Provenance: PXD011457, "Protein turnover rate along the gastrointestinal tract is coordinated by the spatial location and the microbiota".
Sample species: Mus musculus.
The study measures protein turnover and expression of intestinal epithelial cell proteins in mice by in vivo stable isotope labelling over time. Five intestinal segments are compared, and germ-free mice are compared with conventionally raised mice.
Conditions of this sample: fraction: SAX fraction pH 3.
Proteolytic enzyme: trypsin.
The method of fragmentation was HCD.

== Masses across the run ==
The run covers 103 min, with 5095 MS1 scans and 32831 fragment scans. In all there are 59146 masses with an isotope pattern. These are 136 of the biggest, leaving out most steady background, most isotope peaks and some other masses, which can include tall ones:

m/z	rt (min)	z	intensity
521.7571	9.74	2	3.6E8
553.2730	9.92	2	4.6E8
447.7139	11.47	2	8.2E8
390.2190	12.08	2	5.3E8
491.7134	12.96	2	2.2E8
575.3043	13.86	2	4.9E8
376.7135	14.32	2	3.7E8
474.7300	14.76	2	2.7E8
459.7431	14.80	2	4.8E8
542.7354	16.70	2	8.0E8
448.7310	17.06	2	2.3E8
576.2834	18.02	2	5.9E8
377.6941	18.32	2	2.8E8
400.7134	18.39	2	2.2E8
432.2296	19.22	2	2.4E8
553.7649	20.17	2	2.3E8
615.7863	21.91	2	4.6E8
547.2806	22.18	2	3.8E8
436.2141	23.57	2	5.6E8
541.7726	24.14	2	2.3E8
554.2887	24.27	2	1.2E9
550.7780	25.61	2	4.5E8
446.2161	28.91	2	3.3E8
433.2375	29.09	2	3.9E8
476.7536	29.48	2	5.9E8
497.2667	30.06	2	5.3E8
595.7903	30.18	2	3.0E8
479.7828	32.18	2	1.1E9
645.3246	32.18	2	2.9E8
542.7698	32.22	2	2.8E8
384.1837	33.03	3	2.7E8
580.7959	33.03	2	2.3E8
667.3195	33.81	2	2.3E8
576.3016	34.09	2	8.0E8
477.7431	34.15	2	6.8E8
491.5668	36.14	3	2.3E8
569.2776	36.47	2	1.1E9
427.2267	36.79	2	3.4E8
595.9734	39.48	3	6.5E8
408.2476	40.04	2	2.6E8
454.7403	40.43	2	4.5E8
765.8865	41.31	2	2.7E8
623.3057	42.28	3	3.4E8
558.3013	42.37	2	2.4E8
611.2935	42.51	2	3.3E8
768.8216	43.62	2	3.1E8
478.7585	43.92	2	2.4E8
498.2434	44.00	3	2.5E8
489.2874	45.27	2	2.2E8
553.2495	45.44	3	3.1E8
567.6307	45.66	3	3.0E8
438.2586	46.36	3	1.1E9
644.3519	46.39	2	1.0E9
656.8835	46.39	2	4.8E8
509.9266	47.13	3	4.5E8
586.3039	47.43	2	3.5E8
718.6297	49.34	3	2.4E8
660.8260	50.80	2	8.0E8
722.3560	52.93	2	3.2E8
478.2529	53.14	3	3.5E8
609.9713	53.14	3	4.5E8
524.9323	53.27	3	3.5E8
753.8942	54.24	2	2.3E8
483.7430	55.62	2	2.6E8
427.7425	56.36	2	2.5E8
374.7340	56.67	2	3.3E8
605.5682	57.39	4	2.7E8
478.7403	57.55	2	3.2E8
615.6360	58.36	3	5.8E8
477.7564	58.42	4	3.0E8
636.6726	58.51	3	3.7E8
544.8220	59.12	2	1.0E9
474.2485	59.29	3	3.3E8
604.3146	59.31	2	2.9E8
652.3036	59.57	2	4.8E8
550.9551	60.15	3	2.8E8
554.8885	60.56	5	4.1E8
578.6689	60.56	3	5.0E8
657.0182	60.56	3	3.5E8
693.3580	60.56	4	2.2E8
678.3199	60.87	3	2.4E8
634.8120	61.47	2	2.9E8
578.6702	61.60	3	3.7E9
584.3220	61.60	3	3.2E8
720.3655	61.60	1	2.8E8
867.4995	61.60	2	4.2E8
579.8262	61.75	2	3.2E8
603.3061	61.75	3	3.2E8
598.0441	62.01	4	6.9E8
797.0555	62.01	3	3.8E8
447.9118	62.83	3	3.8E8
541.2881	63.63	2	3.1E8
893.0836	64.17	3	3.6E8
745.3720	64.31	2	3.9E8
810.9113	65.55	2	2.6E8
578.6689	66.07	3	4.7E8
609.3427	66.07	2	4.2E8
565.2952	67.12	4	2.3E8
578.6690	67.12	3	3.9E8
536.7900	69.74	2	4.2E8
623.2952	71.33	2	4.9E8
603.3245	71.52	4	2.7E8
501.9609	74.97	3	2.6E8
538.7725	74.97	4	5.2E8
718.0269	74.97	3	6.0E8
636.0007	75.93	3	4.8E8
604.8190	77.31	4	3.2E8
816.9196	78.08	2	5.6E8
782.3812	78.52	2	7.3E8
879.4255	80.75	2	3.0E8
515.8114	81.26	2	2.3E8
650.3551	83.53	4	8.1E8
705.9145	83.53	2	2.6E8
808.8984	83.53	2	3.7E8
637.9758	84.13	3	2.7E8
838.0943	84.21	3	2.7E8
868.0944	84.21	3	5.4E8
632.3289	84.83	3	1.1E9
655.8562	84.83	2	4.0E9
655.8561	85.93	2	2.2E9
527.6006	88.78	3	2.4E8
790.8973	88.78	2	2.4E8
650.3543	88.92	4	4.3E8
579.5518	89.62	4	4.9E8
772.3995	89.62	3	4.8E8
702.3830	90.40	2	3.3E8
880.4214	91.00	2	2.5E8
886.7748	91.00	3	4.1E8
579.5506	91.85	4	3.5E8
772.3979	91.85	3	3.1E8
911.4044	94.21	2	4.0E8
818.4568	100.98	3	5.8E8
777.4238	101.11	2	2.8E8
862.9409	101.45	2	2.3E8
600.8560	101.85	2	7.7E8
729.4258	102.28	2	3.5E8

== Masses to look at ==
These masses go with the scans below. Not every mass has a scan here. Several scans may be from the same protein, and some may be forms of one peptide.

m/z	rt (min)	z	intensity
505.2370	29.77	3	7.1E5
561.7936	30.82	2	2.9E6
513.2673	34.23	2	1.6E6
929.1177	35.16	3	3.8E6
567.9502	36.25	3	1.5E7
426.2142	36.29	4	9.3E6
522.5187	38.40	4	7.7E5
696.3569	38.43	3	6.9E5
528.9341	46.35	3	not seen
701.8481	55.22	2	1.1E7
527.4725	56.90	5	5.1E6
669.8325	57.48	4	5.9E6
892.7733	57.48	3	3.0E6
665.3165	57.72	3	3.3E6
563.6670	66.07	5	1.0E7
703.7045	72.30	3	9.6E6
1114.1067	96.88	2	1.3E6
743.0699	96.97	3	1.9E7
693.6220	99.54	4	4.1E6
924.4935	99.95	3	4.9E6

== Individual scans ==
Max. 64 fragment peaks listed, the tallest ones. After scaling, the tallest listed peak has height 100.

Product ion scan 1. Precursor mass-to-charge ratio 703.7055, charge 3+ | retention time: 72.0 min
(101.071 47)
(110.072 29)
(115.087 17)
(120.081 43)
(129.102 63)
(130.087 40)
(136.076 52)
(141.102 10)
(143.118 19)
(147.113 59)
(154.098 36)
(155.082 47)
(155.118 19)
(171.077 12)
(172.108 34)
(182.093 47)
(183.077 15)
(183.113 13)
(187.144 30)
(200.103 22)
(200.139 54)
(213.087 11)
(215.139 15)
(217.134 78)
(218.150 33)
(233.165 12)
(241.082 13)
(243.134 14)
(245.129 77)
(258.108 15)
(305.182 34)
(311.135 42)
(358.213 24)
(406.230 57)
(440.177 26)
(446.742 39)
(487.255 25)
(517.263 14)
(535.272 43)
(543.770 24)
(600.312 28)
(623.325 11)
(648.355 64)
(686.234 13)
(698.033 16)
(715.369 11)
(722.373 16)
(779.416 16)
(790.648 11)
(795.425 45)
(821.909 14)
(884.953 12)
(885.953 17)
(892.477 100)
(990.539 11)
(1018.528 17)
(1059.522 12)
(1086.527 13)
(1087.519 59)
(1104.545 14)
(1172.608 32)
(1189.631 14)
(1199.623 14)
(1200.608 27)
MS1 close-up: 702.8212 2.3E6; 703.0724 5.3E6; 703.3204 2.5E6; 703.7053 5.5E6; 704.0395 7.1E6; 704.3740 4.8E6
Annotated peaks:
- y1, 147.113
- y2, 218.150
- y3, 305.182
- y4, 406.230
- y5, 535.272
- y6, 648.355
- y7, 795.425
- y8, 892.477
- y8++, 446.742
- b2, 200.103
- b10, 1104.545
- y1-H2O, 129.102
- y1-NH3, 130.087
- y2-H2O, 200.139
- y5-H2O, 517.263
- b2-H2O, 182.093
- b2-NH3, 183.077
- b3-NH3, 311.135
- b4-NH3, 440.177
- b7-H2O, 779.416
- b10-H2O, 1086.527
- b10-NH3, 1087.519
- b10-H2O++, 543.770
- b11-H2O, 1199.623
- b11-NH3, 1200.608
- b11-H2O++, 600.312
- b13-H2O++, 722.373
- a1, 101.071
- a2, 172.108
- precursor-NH3+++, 698.033
- internal-EL-CO, 215.139
- internal-PF-CO, 217.134
- internal-EL, 243.134
- internal-PF, 245.129
- internal-QE, 258.108
- internal-IPF, 358.213
- internal-PFIE, 487.255
- Imm-F, 120.081
- Imm-Y, 136.076
Suggested sequence: QAQELARSYGIPFIETSAK (high)
Source protein: GTPase KRas (Kras, P32883)

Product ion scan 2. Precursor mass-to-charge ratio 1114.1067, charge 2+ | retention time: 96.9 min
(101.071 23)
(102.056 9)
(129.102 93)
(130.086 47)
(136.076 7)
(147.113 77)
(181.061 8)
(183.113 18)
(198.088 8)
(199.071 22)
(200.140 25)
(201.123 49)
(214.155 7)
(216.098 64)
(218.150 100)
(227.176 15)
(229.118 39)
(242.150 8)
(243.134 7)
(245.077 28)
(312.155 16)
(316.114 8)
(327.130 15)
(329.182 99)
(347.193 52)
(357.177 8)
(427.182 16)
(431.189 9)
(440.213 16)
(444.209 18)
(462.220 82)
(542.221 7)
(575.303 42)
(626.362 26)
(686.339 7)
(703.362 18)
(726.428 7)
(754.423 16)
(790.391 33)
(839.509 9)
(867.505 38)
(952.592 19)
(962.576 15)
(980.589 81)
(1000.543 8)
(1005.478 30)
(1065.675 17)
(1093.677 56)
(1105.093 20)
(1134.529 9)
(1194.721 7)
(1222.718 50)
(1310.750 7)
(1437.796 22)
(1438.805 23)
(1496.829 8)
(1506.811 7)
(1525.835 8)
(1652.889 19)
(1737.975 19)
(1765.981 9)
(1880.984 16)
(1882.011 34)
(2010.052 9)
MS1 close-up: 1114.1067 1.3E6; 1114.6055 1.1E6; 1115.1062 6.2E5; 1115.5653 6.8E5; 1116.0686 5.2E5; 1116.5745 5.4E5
Annotated peaks:
- y1, 147.113
- y2, 218.150
- y3, 347.193
- y4, 462.220
- y5, 575.303
- y6, 703.362
- y7, 790.391
- y9, 1005.478
- y10, 1134.529
- b2, 229.118
- b4, 357.177
- b6, 626.362
- b7, 754.423
- b8, 867.505
- b9, 980.589
- b10, 1093.677
- b11, 1222.718
- b13, 1437.796
- b15, 1652.889
- b16, 1765.981
- b18, 2010.052
- y1-H2O, 129.102
- y1-NH3, 130.086
- y2-H2O, 200.140
- y3-H2O, 329.182
- y4-H2O, 444.209
- y6-NH3, 686.339
- b9-H2O, 962.576
- a1, 102.056
- a2, 201.123
- a7, 726.428
- a8, 839.509
- a9, 952.592
- a10, 1065.675
- a11, 1194.721
- a16, 1737.975
- precursor-H2O++, 1105.093
- internal-SQ-H2O, 198.088
- internal-QL-CO, 214.155
- internal-SQ, 216.098
- internal-LL, 227.176
- internal-QL, 242.150
- internal-LE, 243.134
- internal-DE, 245.077
- internal-DEA, 316.114
- internal-SQSQ, 431.189
- Imm-Q, 101.071
- b13 M+1, 1438.805
Suggested sequence: EVAGLRQLLLESQSQLDEAK (fairly high)
Source protein: Ribosome-binding protein 1 (Rrbp1, Q99PL5)

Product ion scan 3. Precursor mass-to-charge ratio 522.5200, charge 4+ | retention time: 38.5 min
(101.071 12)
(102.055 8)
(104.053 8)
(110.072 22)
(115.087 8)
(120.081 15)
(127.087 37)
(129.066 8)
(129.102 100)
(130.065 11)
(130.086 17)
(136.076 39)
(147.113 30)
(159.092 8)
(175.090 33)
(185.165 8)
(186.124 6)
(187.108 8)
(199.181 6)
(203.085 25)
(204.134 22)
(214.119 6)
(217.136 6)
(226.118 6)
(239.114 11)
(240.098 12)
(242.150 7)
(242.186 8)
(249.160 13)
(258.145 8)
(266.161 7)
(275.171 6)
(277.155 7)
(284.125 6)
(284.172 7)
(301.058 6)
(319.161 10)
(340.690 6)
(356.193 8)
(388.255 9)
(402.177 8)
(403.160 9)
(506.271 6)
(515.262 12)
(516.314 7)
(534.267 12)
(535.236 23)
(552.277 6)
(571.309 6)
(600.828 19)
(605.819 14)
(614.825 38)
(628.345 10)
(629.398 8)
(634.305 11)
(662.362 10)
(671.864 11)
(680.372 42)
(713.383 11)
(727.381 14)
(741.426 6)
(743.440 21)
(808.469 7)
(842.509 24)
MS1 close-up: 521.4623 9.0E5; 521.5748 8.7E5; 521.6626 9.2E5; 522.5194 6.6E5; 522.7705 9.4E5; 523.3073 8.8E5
Annotated peaks:
- y1, 147.113
- y2, 204.134
- y3, 319.161
- y5, 535.236
- y6, 634.305
- b9++, 571.309
- b10++, 614.825
- b12++, 727.381
- y1-H2O, 129.102
- y1-NH3, 130.086
- y2-H2O, 186.124
- y2-NH3, 187.108
- b10-H2O++, 605.819
- Imm-Q, 101.071
- Imm-E, 102.055
- Imm-W, 159.092
Suggested sequence: IDRAETRLWSPQVSEDGK (fairly high)
Source protein: PDZ and LIM domain protein 3 (Pdlim3, O70209)

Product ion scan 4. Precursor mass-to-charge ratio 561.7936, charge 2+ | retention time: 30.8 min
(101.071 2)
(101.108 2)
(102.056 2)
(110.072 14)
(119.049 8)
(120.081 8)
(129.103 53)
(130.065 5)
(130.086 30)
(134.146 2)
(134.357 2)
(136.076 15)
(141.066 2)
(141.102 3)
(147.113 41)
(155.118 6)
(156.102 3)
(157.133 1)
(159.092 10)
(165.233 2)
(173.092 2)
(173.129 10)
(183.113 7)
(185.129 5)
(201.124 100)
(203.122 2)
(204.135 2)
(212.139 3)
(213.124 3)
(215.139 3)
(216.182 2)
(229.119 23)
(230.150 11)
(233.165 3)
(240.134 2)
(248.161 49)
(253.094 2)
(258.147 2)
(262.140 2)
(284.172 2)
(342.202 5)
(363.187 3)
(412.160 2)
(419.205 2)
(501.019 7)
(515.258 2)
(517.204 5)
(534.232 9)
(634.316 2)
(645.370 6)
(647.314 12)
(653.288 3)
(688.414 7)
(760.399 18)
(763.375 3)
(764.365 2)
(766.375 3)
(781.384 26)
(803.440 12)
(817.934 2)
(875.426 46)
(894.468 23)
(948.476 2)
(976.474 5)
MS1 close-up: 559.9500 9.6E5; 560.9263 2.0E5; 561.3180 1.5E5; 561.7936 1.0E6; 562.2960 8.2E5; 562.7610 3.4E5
Annotated peaks:
- y1, 147.113
- y2, 248.161
- y3, 363.187
- y5, 634.316
- y6, 781.384
- y7, 894.468
- b2, 229.119
- b3, 342.202
- b5, 645.370
- b6, 760.399
- b7, 875.426
- b8, 976.474
- y1-H2O, 129.103
- y1-NH3, 130.086
- y2-H2O, 230.150
- y6-H2O, 763.375
- y6-NH3, 764.365
- a2, 201.124
- a8, 948.476
- internal-FRD, 419.205
- internal-FRDD, 534.232
- Imm-K, 101.108
- Imm-F, 120.081
Suggested sequence: DLLFRDDTK (high)
Source protein: Serotransferrin (Tf, Q921I1)

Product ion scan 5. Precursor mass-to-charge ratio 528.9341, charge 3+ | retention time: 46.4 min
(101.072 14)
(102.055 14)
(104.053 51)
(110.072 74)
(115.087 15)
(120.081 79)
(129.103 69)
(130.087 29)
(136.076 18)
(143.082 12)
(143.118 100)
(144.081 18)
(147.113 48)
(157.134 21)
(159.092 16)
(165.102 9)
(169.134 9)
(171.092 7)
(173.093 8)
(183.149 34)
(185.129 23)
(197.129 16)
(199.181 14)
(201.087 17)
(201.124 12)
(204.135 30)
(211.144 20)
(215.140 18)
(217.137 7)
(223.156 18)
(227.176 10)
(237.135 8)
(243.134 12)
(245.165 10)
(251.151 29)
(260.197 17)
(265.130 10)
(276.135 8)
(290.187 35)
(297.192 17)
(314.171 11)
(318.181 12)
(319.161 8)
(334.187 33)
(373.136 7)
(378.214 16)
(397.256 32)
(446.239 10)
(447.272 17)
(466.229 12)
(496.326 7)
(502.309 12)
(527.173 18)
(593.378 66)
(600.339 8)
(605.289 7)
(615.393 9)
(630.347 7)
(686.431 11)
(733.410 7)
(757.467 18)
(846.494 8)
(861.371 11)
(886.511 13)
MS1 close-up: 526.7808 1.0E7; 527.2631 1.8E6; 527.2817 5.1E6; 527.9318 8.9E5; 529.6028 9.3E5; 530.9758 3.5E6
Annotated peaks:
- y1, 147.113
- y2, 260.197
- y3, 397.256
- y4, 496.326
- y5, 593.378
- y5++, 297.192
- b2, 318.181
- b3, 446.239
- b7, 861.371
- y1-H2O, 129.103
- y1-NH3, 130.087
- a1, 143.118
- a2, 290.187
- internal-PV-CO, 169.134
- internal-PV, 197.129
- internal-HL-CO, 223.156
- internal-VH, 237.135
- internal-HL, 251.151
- internal-FQ, 276.135
- internal-PVH, 334.187
- internal-QED, 373.136
- internal-PVHL, 447.272
- Imm-Q, 101.072
- Imm-E, 102.055
- Imm-M, 104.053
- Imm-H, 110.072
- Imm-F, 120.081
Suggested sequence: (+57.02)-LFQEDNGMPVHLK (medium)
Source protein: Cytochrome c oxidase subunit 7A2, mitochondrial (Cox7a2, P48771), if the peptide is right

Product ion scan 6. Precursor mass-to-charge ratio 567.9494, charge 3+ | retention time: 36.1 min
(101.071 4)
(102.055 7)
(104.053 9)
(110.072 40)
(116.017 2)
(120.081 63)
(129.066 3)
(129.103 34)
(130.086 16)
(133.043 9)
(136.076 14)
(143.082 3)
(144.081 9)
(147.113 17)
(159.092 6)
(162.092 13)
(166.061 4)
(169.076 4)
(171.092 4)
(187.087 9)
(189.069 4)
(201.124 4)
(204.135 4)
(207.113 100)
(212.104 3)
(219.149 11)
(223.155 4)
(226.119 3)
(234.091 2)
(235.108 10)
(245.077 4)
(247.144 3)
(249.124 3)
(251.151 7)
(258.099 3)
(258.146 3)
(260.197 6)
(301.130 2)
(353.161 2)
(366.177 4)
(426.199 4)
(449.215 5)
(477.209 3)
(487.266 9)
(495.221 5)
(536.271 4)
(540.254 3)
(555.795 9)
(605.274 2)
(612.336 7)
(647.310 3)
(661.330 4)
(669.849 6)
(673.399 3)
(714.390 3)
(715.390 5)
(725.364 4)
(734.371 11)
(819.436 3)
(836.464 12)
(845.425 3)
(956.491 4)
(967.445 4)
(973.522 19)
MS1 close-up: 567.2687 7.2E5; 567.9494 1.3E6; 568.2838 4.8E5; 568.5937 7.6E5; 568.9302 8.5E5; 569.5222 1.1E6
Annotated peaks:
- y1, 147.113
- y2, 260.197
- y5, 673.399
- y6, 836.464
- y7, 973.522
- y7++, 487.266
- y8++, 555.795
- y9++, 612.336
- y10++, 669.849
- y11++, 734.371
- b2, 235.108
- y1-H2O, 129.103
- y1-NH3, 130.086
- y6-NH3, 819.436
- y7-NH3, 956.491
- y10-NH3++, 661.330
- y11-H2O++, 725.364
- a2, 207.113
- internal-IH-CO, 223.155
- internal-ED, 245.077
- internal-IH, 251.151
- internal-HY, 301.130
- internal-DIH, 366.177
- internal-YRE, 449.215
- internal-EDIH, 495.221
- Imm-Q, 101.071
- Imm-E, 102.055
- Imm-H, 110.072
- Imm-F, 120.081
- Imm-Y, 136.076
Suggested sequence: SFEDIHHYREQIK (high)
Source protein: GTPase KRas (Kras, P32883)

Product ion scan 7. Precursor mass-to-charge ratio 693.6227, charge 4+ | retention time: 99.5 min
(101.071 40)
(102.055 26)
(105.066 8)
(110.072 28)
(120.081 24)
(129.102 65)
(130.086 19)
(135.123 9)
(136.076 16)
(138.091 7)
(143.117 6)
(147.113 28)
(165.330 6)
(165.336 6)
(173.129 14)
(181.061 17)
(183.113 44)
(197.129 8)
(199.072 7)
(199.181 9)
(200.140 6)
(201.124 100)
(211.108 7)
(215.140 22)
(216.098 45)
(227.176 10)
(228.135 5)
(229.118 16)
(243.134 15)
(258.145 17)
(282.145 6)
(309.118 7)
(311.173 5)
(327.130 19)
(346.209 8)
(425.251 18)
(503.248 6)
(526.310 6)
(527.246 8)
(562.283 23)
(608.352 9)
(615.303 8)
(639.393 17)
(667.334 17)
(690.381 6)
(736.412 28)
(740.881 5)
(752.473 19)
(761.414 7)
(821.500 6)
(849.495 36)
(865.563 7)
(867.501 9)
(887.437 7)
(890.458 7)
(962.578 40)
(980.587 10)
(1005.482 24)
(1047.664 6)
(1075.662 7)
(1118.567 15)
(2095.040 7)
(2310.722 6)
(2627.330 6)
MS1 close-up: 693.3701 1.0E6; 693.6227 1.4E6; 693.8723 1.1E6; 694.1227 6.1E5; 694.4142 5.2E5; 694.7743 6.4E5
Annotated peaks:
- y1, 147.113
- y2++, 138.091
- y3, 346.209
- y5, 562.283
- y6, 690.381
- y7, 761.414
- y8, 890.458
- y9, 1005.482
- y9++, 503.248
- y10, 1118.567
- y12++, 667.334
- b2, 229.118
- b8, 867.501
- b9, 980.587
- y1-H2O, 129.102
- y1-NH3, 130.086
- y2-NH3, 258.145
- y11-NH3++, 615.303
- y16-NH3++, 887.437
- b2-H2O, 211.108
- b3-H2O, 282.145
- b6-H2O, 608.352
- b7-H2O, 736.412
- b8-H2O, 849.495
- b8-H2O++, 425.251
- b9-H2O, 962.578
- b10-H2O, 1075.662
- a1, 102.055
- a2, 201.124
- internal-LL-CO, 199.181
- internal-AK, 200.140
- internal-LE-CO, 215.140
- internal-SQ, 216.098
- internal-LL, 227.176
- internal-VAG, 228.135
- internal-LE, 243.134
- Imm-Q, 101.071
Suggested sequence: EVAGLRQLLLESQSQLDEAKSEAQK as its M+1 isotope (high)
Source protein: Ribosome-binding protein 1 (Rrbp1, Q99PL5)

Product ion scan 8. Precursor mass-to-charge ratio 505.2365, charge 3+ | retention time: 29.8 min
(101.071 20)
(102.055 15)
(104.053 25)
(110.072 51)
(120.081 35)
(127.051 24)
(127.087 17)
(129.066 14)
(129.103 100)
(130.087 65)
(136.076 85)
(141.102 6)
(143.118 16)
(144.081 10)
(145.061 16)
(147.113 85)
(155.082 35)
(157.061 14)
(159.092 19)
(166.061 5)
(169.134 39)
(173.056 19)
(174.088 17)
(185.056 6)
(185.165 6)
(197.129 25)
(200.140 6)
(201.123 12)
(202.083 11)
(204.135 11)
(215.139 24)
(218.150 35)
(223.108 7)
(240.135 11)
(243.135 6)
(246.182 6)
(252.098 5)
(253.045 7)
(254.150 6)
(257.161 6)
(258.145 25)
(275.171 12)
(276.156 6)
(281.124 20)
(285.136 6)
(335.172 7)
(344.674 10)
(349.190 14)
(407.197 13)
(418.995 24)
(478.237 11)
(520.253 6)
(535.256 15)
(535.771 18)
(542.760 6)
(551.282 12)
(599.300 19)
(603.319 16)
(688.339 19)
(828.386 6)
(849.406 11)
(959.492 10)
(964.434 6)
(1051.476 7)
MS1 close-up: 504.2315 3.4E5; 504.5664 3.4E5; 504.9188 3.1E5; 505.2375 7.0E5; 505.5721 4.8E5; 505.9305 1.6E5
Annotated peaks:
- y1, 147.113
- y2, 218.150
- y3, 349.190
- y4, 478.237
- y5, 535.256
- y9++, 542.760
- y10++, 599.300
- b2, 202.083
- y1-H2O, 129.103
- y1-NH3, 130.087
- y2-H2O, 200.140
- y2-NH3, 201.123
- b2-NH3, 185.056
- a2, 174.088
- Imm-E, 102.055
- Imm-M, 104.053
- Imm-Y, 136.076
Suggested sequence: NSDLERTYGEMAK (high)
Source protein: 2-phosphoxylose phosphatase 1 (Pxylp1, Q8BHA9)

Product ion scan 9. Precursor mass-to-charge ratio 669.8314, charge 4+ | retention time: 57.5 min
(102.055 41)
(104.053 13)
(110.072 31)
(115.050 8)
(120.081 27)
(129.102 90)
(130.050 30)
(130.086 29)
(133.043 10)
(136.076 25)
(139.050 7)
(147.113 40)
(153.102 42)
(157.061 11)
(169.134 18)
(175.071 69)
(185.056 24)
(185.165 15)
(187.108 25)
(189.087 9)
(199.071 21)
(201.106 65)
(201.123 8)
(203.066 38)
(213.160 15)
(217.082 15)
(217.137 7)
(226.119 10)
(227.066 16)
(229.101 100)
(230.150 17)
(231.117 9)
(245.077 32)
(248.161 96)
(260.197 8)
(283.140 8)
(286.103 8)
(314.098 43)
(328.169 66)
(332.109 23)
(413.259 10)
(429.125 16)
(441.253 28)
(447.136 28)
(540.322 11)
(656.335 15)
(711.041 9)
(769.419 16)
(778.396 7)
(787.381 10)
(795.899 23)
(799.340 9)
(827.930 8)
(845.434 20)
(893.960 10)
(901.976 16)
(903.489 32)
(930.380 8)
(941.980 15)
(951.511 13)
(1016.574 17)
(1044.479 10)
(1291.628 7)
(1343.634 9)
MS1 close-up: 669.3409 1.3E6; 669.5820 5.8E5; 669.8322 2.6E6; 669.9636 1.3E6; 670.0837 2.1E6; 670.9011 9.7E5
Annotated peaks:
- y1, 147.113
- y2, 248.161
- y8, 903.489
- y9, 1016.574
- y11, 1291.628
- y14++, 795.899
- y15++, 845.434
- y16++, 901.976
- y17++, 951.511
- b2, 203.066
- b3, 332.109
- b4, 447.136
- y1-H2O, 129.102
- y1-NH3, 130.086
- y2-H2O, 230.150
- y14-NH3++, 787.381
- b2-H2O, 185.056
- b3-H2O, 314.098
- b4-H2O, 429.125
- a2, 175.071
- internal-VPM, 328.169
- internal-PMVL, 441.253
- internal-PMVLV, 540.322
- internal-PSRTVD, 656.335
- Imm-E, 102.055
- Imm-M, 104.053
- Imm-C(cam), 133.043
Suggested sequence: DSEDVPMVLVGNKC(+57.02)DLPSRTVDTK as its M+1 isotope (high)
Source protein: GTPase KRas (Kras, P32883)

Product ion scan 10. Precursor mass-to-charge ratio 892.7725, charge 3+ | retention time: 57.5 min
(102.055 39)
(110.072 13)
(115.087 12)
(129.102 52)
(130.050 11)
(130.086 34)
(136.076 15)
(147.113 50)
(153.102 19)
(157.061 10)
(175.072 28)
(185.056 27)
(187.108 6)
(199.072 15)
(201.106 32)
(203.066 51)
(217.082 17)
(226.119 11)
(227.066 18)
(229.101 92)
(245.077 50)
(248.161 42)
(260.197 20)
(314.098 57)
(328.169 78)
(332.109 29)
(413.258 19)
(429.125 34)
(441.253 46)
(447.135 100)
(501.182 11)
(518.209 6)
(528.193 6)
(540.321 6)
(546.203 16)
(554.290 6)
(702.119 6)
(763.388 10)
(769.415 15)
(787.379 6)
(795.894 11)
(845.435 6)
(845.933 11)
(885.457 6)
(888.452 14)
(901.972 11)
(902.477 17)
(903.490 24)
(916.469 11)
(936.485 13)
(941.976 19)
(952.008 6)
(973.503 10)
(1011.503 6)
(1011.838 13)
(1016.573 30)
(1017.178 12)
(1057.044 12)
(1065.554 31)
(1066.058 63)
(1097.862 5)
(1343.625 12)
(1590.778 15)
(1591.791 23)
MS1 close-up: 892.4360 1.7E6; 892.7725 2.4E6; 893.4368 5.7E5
Annotated peaks:
- y1, 147.113
- y2, 248.161
- y8, 903.490
- y9, 1016.573
- y14, 1590.778
- y14++, 795.894
- y15++, 845.435
- y16++, 901.972
- y19++, 1065.554
- b2, 203.066
- b3, 332.109
- b4, 447.135
- b5, 546.203
- y1-H2O, 129.102
- y1-NH3, 130.086
- y14-NH3++, 787.379
- y19-NH3++, 1057.044
- b2-H2O, 185.056
- b3-H2O, 314.098
- b4-H2O, 429.125
- b5-H2O, 528.193
- a2, 175.072
- a5, 518.209
- internal-SE-H2O, 199.072
- internal-PM-CO, 201.106
- internal-SE, 217.082
- internal-ED-H2O, 227.066
- internal-PM, 229.101
- internal-ED, 245.077
- internal-VPM, 328.169
- internal-PMVL, 441.253
- internal-PMVLV, 540.321
- Imm-E, 102.055
- y15++ M+1, 845.933
- y16++ M+1, 902.477
- y19++ M+1, 1066.058
- y14 M+1, 1591.791
Suggested sequence: DSEDVPMVLVGNKC(+57.02)DLPSRTVDTK as its M+1 isotope (fairly high)
Source protein: GTPase KRas (Kras, P32883)

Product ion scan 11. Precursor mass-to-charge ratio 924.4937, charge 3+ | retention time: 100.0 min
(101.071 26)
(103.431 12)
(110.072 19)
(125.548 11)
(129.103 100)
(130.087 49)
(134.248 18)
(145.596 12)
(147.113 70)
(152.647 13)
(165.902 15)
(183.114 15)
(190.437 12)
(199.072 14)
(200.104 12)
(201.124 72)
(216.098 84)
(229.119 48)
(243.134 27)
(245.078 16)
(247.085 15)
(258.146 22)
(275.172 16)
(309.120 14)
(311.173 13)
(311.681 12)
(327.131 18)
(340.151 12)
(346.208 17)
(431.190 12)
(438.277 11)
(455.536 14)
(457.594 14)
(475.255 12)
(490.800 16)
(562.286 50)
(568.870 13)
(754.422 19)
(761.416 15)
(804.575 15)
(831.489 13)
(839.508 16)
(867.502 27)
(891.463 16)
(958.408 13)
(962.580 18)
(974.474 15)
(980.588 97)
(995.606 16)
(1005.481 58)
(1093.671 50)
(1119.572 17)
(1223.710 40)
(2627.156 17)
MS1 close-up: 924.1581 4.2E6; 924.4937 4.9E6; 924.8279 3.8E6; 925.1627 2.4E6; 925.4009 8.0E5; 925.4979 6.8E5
Annotated peaks:
- y1, 147.113
- y2, 275.172
- y3, 346.208
- y4, 475.255
- y5, 562.286
- y7, 761.416
- y9, 1005.481
- b2, 229.119
- b7, 754.422
- b8, 867.502
- b9, 980.588
- b9++, 490.800
- b10, 1093.671
- y1-H2O, 129.103
- y1-NH3, 130.087
- y2-NH3, 258.146
- b9-H2O, 962.580
- a2, 201.124
- a8, 839.508
- internal-AQ, 200.104
- internal-SQ, 216.098
- internal-LE, 243.134
- internal-DE, 245.078
- internal-SQSQ, 431.190
- Imm-Q, 101.071
Suggested sequence: EVAGLRQLLLESQSQLDEAKSEAQK as its M+1 isotope (high)
Source protein: Ribosome-binding protein 1 (Rrbp1, Q99PL5)

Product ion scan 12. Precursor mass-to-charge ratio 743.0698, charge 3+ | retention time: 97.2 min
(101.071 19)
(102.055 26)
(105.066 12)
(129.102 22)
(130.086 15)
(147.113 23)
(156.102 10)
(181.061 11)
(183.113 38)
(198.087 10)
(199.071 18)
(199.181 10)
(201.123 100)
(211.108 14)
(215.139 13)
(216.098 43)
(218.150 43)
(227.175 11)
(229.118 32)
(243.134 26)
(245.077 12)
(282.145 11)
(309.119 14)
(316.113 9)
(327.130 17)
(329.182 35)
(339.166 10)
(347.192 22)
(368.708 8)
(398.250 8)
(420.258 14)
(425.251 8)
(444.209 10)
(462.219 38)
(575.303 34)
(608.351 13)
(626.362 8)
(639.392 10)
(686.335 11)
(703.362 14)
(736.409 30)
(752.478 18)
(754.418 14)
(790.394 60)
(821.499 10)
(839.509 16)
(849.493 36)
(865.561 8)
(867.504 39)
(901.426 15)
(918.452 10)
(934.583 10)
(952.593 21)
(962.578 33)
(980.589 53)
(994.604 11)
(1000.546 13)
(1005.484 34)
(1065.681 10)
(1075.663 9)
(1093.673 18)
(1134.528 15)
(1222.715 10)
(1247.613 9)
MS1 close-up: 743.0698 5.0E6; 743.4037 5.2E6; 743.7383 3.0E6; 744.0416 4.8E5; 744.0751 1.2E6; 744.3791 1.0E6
The same neutral mass as scan 2, at another charge and at about the same time. Recurring here: scan 2's y2, y3, y4, y5, y6, y7, y9 and y10.
Annotated peaks:
- y1, 147.113
- y2, 218.150
- y3, 347.192
- y4, 462.219
- y5, 575.303
- y6, 703.362
- y7, 790.394
- y8, 918.452
- y9, 1005.484
- y10, 1134.528
- y11, 1247.613
- b2, 229.118
- b6, 626.362
- b7, 754.418
- b8, 867.504
- b9, 980.589
- b10, 1093.673
- b11, 1222.715
- y1-H2O, 129.102
- y1-NH3, 130.086
- y3-H2O, 329.182
- y4-H2O, 444.209
- y6-NH3, 686.335
- y8-NH3, 901.426
- b2-H2O, 211.108
- b3-H2O, 282.145
- b4-H2O, 339.166
- b6-H2O, 608.351
- b7-H2O, 736.409
- b7-H2O++, 368.708
- b8-H2O, 849.493
- b8-H2O++, 425.251
- b9-H2O, 962.578
- b10-H2O, 1075.663
- a1, 102.055
- a2, 201.123
- a8, 839.509
- a9, 952.593
- a10, 1065.681
- internal-SQ-H2O, 198.087
- internal-LL-CO, 199.181
- internal-LE-CO, 215.139
- internal-SQ, 216.098
- internal-LL, 227.175
- internal-LE, 243.134
- internal-DE, 245.077
- internal-DEA, 316.113
- internal-LRQ, 398.250
- Imm-Q, 101.071
Suggested sequence: EVAGLRQLLLESQSQLDEAK (high)
Source protein: Ribosome-binding protein 1 (Rrbp1, Q99PL5)

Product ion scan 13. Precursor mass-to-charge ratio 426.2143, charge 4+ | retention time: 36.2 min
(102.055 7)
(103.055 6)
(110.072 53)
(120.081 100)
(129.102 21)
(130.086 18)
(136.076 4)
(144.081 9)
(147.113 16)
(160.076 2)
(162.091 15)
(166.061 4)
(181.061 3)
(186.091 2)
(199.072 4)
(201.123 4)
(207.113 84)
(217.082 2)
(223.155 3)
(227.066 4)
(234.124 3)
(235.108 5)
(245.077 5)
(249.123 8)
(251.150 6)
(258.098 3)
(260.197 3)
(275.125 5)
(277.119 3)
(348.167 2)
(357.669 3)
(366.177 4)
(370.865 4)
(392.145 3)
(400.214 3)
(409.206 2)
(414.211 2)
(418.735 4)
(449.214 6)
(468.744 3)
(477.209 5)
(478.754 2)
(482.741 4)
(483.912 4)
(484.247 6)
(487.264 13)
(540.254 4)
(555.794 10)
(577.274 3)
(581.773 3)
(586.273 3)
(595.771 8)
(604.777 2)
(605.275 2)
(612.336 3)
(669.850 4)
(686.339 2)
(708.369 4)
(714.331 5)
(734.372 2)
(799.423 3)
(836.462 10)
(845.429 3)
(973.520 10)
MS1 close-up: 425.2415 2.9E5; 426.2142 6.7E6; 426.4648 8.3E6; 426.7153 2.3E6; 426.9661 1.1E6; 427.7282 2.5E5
The same neutral mass as scan 6, in a different charge state and at about the same time. Recurring here: that scan's y2, y6, y7, y7++, y8++, y9++, y10++ and y11++.
Annotated peaks:
- y1, 147.113
- y2, 260.197
- y6, 836.462
- y6++, 418.735
- y7, 973.520
- y7++, 487.264
- y8++, 555.794
- y8+++, 370.865
- y9++, 612.336
- y10++, 669.850
- y11++, 734.372
- b2, 235.108
- y1-H2O, 129.102
- y1-NH3, 130.086
- y7-NH3++, 478.754
- a2, 207.113
- internal-ED-CO, 217.082
- internal-IH-CO, 223.155
- internal-ED-H2O, 227.066
- internal-ED, 245.077
- internal-FE-CO, 249.123
- internal-IH, 251.150
- internal-HH, 275.125
- internal-FE, 277.119
- internal-DIH, 366.177
- internal-FED, 392.145
- internal-REQ, 414.211
- internal-YRE, 449.214
- internal-YREQ, 577.274
- internal-HYRE, 586.273
- Imm-E, 102.055
- Imm-H, 110.072
- Imm-F, 120.081
- Imm-Y, 136.076
Suggested sequence: SFEDIHHYREQIK (high)
Source protein: GTPase KRas (Kras, P32883)

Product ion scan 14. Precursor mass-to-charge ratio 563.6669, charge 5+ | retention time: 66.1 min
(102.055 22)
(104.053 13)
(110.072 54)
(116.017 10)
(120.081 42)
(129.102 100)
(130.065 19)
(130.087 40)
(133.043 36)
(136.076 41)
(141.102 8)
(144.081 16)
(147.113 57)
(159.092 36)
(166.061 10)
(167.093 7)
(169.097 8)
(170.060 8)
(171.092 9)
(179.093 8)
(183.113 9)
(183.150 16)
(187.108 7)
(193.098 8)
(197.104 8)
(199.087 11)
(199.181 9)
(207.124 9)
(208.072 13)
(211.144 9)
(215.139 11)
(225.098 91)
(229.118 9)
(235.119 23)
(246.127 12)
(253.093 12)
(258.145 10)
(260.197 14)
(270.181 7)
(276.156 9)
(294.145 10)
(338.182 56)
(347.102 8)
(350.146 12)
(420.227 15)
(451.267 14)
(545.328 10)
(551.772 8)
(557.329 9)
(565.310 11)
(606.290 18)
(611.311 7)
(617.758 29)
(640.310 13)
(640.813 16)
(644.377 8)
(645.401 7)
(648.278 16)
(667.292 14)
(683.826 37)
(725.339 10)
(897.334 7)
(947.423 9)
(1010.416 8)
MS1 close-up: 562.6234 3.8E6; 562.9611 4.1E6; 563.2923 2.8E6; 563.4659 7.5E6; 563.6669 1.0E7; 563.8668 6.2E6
Annotated peaks:
- y1, 147.113
- y2, 260.197
- y3, 420.227
- y5, 606.290
- y11++, 640.310
- y12++, 683.826
- b2, 225.098
- b3, 338.182
- b4, 451.267
- b5, 565.310
- b6, 725.339
- b10++, 617.758
- b11++, 667.292
- y1-H2O, 129.102
- y1-NH3, 130.087
- a2, 197.104
- internal-PH-CO, 207.124
- internal-DL, 229.118
- internal-PH, 235.119
- internal-HD, 253.093
- internal-LSG, 258.145
- internal-GEC(+57.02), 347.102
- internal-PHD, 350.146
- Imm-E, 102.055
- Imm-M, 104.053
- Imm-H, 110.072
- Imm-C(cam), 133.043
- y11++ M+1, 640.813
Suggested sequence: SHLLNC(+57.02)C(+57.02)PHDVLSGTRMDLGEC(+57.02)LK as its M+2 isotope (high)
Source protein: Putative RNA-binding protein Luc7-like 2 (Luc7l2, Q7TNC4)

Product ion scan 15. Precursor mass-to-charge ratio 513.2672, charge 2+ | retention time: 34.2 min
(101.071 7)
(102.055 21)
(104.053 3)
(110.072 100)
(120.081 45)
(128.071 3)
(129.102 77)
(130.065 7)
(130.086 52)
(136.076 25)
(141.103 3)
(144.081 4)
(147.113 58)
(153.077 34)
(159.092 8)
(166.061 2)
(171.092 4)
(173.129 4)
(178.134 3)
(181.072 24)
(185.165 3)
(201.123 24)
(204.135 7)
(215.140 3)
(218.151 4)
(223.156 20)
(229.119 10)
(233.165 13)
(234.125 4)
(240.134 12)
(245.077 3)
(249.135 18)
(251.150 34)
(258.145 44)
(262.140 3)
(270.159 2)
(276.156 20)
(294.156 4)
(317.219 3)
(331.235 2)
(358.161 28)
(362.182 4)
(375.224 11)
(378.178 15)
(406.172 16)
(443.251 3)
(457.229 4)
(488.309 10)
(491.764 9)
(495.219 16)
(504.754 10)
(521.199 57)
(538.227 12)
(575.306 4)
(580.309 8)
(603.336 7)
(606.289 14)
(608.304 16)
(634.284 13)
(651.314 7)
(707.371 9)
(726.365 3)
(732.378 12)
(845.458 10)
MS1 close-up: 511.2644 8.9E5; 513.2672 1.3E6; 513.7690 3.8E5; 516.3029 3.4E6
Annotated peaks:
- y1, 147.113
- y2, 276.156
- y3, 375.224
- y4, 488.309
- y5, 603.336
- y6, 732.378
- y7, 845.458
- b1, 181.072
- b2, 294.156
- b4, 538.227
- b5, 651.314
- y1-H2O, 129.102
- y1-NH3, 130.086
- y2-H2O, 258.145
- a1, 153.077
- precursor-NH3++, 504.754
- internal-DI-CO, 201.123
- internal-DI, 229.119
- internal-ED, 245.077
- internal-LED, 358.161
- internal-EDIV, 457.229
- Imm-E, 102.055
- Imm-H, 110.072
Suggested sequence: (+43.01)-HLEDIVEK (fairly high)
Source protein: Ribosome-binding protein 1 (Rrbp1, Q99PL5)

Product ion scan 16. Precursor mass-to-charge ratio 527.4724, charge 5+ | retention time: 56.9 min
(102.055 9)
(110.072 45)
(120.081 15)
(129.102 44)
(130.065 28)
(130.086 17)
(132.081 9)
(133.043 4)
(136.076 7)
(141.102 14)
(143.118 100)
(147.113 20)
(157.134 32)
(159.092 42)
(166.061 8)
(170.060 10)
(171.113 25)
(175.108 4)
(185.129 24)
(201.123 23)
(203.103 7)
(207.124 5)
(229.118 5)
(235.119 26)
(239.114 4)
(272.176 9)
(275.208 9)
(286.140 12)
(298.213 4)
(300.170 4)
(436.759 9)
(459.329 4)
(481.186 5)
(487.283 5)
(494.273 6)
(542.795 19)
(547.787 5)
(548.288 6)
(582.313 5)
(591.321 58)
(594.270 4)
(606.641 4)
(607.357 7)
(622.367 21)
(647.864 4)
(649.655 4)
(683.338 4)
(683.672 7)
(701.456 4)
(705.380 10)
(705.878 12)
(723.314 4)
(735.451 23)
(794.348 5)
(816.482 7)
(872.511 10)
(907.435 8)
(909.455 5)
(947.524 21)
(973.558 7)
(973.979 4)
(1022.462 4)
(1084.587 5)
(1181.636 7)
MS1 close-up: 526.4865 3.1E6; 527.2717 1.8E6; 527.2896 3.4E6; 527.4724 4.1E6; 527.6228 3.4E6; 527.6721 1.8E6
Annotated peaks:
- y1, 147.113
- y5, 622.367
- y6, 735.451
- y7, 872.511
- y7++, 436.759
- y8, 973.558
- y8++, 487.283
- y15++, 909.455
- y15+++, 606.641
- y16++, 973.979
- y16+++, 649.655
- y17+++, 683.338
- b2, 185.129
- b3, 298.213
- y1-H2O, 129.102
- y1-NH3, 130.086
- a2, 157.134
- internal-DAV, 286.140
- Imm-E, 102.055
- Imm-H, 110.072
- Imm-C(cam), 133.043
- Imm-Y, 136.076
- Imm-W, 159.092
- y17+++ M+1, 683.672
Suggested sequence: IAIWTTEC(+57.02)ENRDAVTHIGRVYK as its M+1 isotope (fairly high)
Source protein: Eukaryotic translation initiation factor 4E (Eif4e, P63073)

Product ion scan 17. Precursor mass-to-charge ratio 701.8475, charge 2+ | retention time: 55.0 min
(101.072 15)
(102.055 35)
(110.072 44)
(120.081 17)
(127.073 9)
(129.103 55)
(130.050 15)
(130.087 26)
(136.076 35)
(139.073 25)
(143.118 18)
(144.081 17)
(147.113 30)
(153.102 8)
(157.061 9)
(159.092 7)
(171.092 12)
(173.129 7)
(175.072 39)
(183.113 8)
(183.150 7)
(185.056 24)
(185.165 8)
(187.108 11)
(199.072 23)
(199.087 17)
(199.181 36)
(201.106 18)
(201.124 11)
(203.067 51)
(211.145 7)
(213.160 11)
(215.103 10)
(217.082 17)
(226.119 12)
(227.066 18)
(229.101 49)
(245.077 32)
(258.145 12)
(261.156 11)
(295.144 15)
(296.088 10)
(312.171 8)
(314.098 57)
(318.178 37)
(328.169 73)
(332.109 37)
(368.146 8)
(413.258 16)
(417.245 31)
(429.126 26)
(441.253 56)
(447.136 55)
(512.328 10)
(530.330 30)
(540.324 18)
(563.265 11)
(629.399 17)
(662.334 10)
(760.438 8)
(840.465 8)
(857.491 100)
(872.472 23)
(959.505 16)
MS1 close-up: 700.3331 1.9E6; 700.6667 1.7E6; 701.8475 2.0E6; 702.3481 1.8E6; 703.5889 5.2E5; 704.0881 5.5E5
Annotated peaks:
- y1, 147.113
- y2, 261.156
- y3, 318.178
- y4, 417.245
- y5, 530.330
- y6, 629.399
- y7, 760.438
- y8, 857.491
- b2, 203.067
- b3, 332.109
- b4, 447.136
- y1-H2O, 129.103
- y1-NH3, 130.087
- y8-NH3, 840.465
- b2-H2O, 185.056
- b3-H2O, 314.098
- b4-H2O, 429.126
- a2, 175.072
- internal-VPM, 328.169
- internal-PMVL, 441.253
- internal-PMVLV, 540.324
- Imm-E, 102.055
Suggested sequence: DSEDVPMVLVGNK (high)
Source protein: GTPase KRas (Kras, P32883)

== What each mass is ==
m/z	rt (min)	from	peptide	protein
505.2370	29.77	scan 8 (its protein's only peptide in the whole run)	NSDLERTYGEMAK	Pxylp1 (rests on one peptide)
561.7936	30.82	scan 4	DLLFRDDTK	Tf
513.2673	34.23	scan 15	(+43.01)-HLEDIVEK	Rrbp1
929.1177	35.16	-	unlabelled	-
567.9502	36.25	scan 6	SFEDIHHYREQIK	Kras
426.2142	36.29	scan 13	SFEDIHHYREQIK	Kras
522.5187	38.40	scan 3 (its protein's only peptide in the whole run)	IDRAETRLWSPQVSEDGK	Pdlim3 (rests on one peptide)
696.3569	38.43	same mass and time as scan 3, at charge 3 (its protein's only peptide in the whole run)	IDRAETRLWSPQVSEDGK	Pdlim3 (rests on one peptide)
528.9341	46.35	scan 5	(+57.02)-LFQEDNGMPVHLK (uncertain)	Cox7a2, if the peptide is right
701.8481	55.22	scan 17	DSEDVPMVLVGNK	Kras
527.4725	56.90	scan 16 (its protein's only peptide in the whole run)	IAIWTTEC(+57.02)ENRDAVTHIGRVYK as its M+1 isotope	Eif4e (rests on one peptide)
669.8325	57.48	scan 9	DSEDVPMVLVGNKC(+57.02)DLPSRTVDTK as its M+1 isotope	Kras
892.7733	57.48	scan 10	DSEDVPMVLVGNKC(+57.02)DLPSRTVDTK as its M+1 isotope	Kras
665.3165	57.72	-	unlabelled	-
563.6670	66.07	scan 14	SHLLNC(+57.02)C(+57.02)PHDVLSGTRMDLGEC(+57.02)LK as its M+2 isotope	Luc7l2
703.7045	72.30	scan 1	QAQELARSYGIPFIETSAK	Kras
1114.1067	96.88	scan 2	EVAGLRQLLLESQSQLDEAK	Rrbp1
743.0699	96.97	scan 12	EVAGLRQLLLESQSQLDEAK	Rrbp1
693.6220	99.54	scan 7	EVAGLRQLLLESQSQLDEAKSEAQK as its M+1 isotope	Rrbp1
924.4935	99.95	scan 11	EVAGLRQLLLESQSQLDEAKSEAQK as its M+1 isotope	Rrbp1

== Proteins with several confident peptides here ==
- Scans 1, 6, 9, 10, 13 and 17: 4 peptides of GTPase KRas (Kras, P32883). These scans cover residues 89-101 and 105-147 of its 189 residues.
- Scans 2, 7, 11, 12 and 15: 3 peptides of Ribosome-binding protein 1 (Rrbp1, Q99PL5). These scans cover residues 1375-1382 and 1421-1445 of its 1605 residues.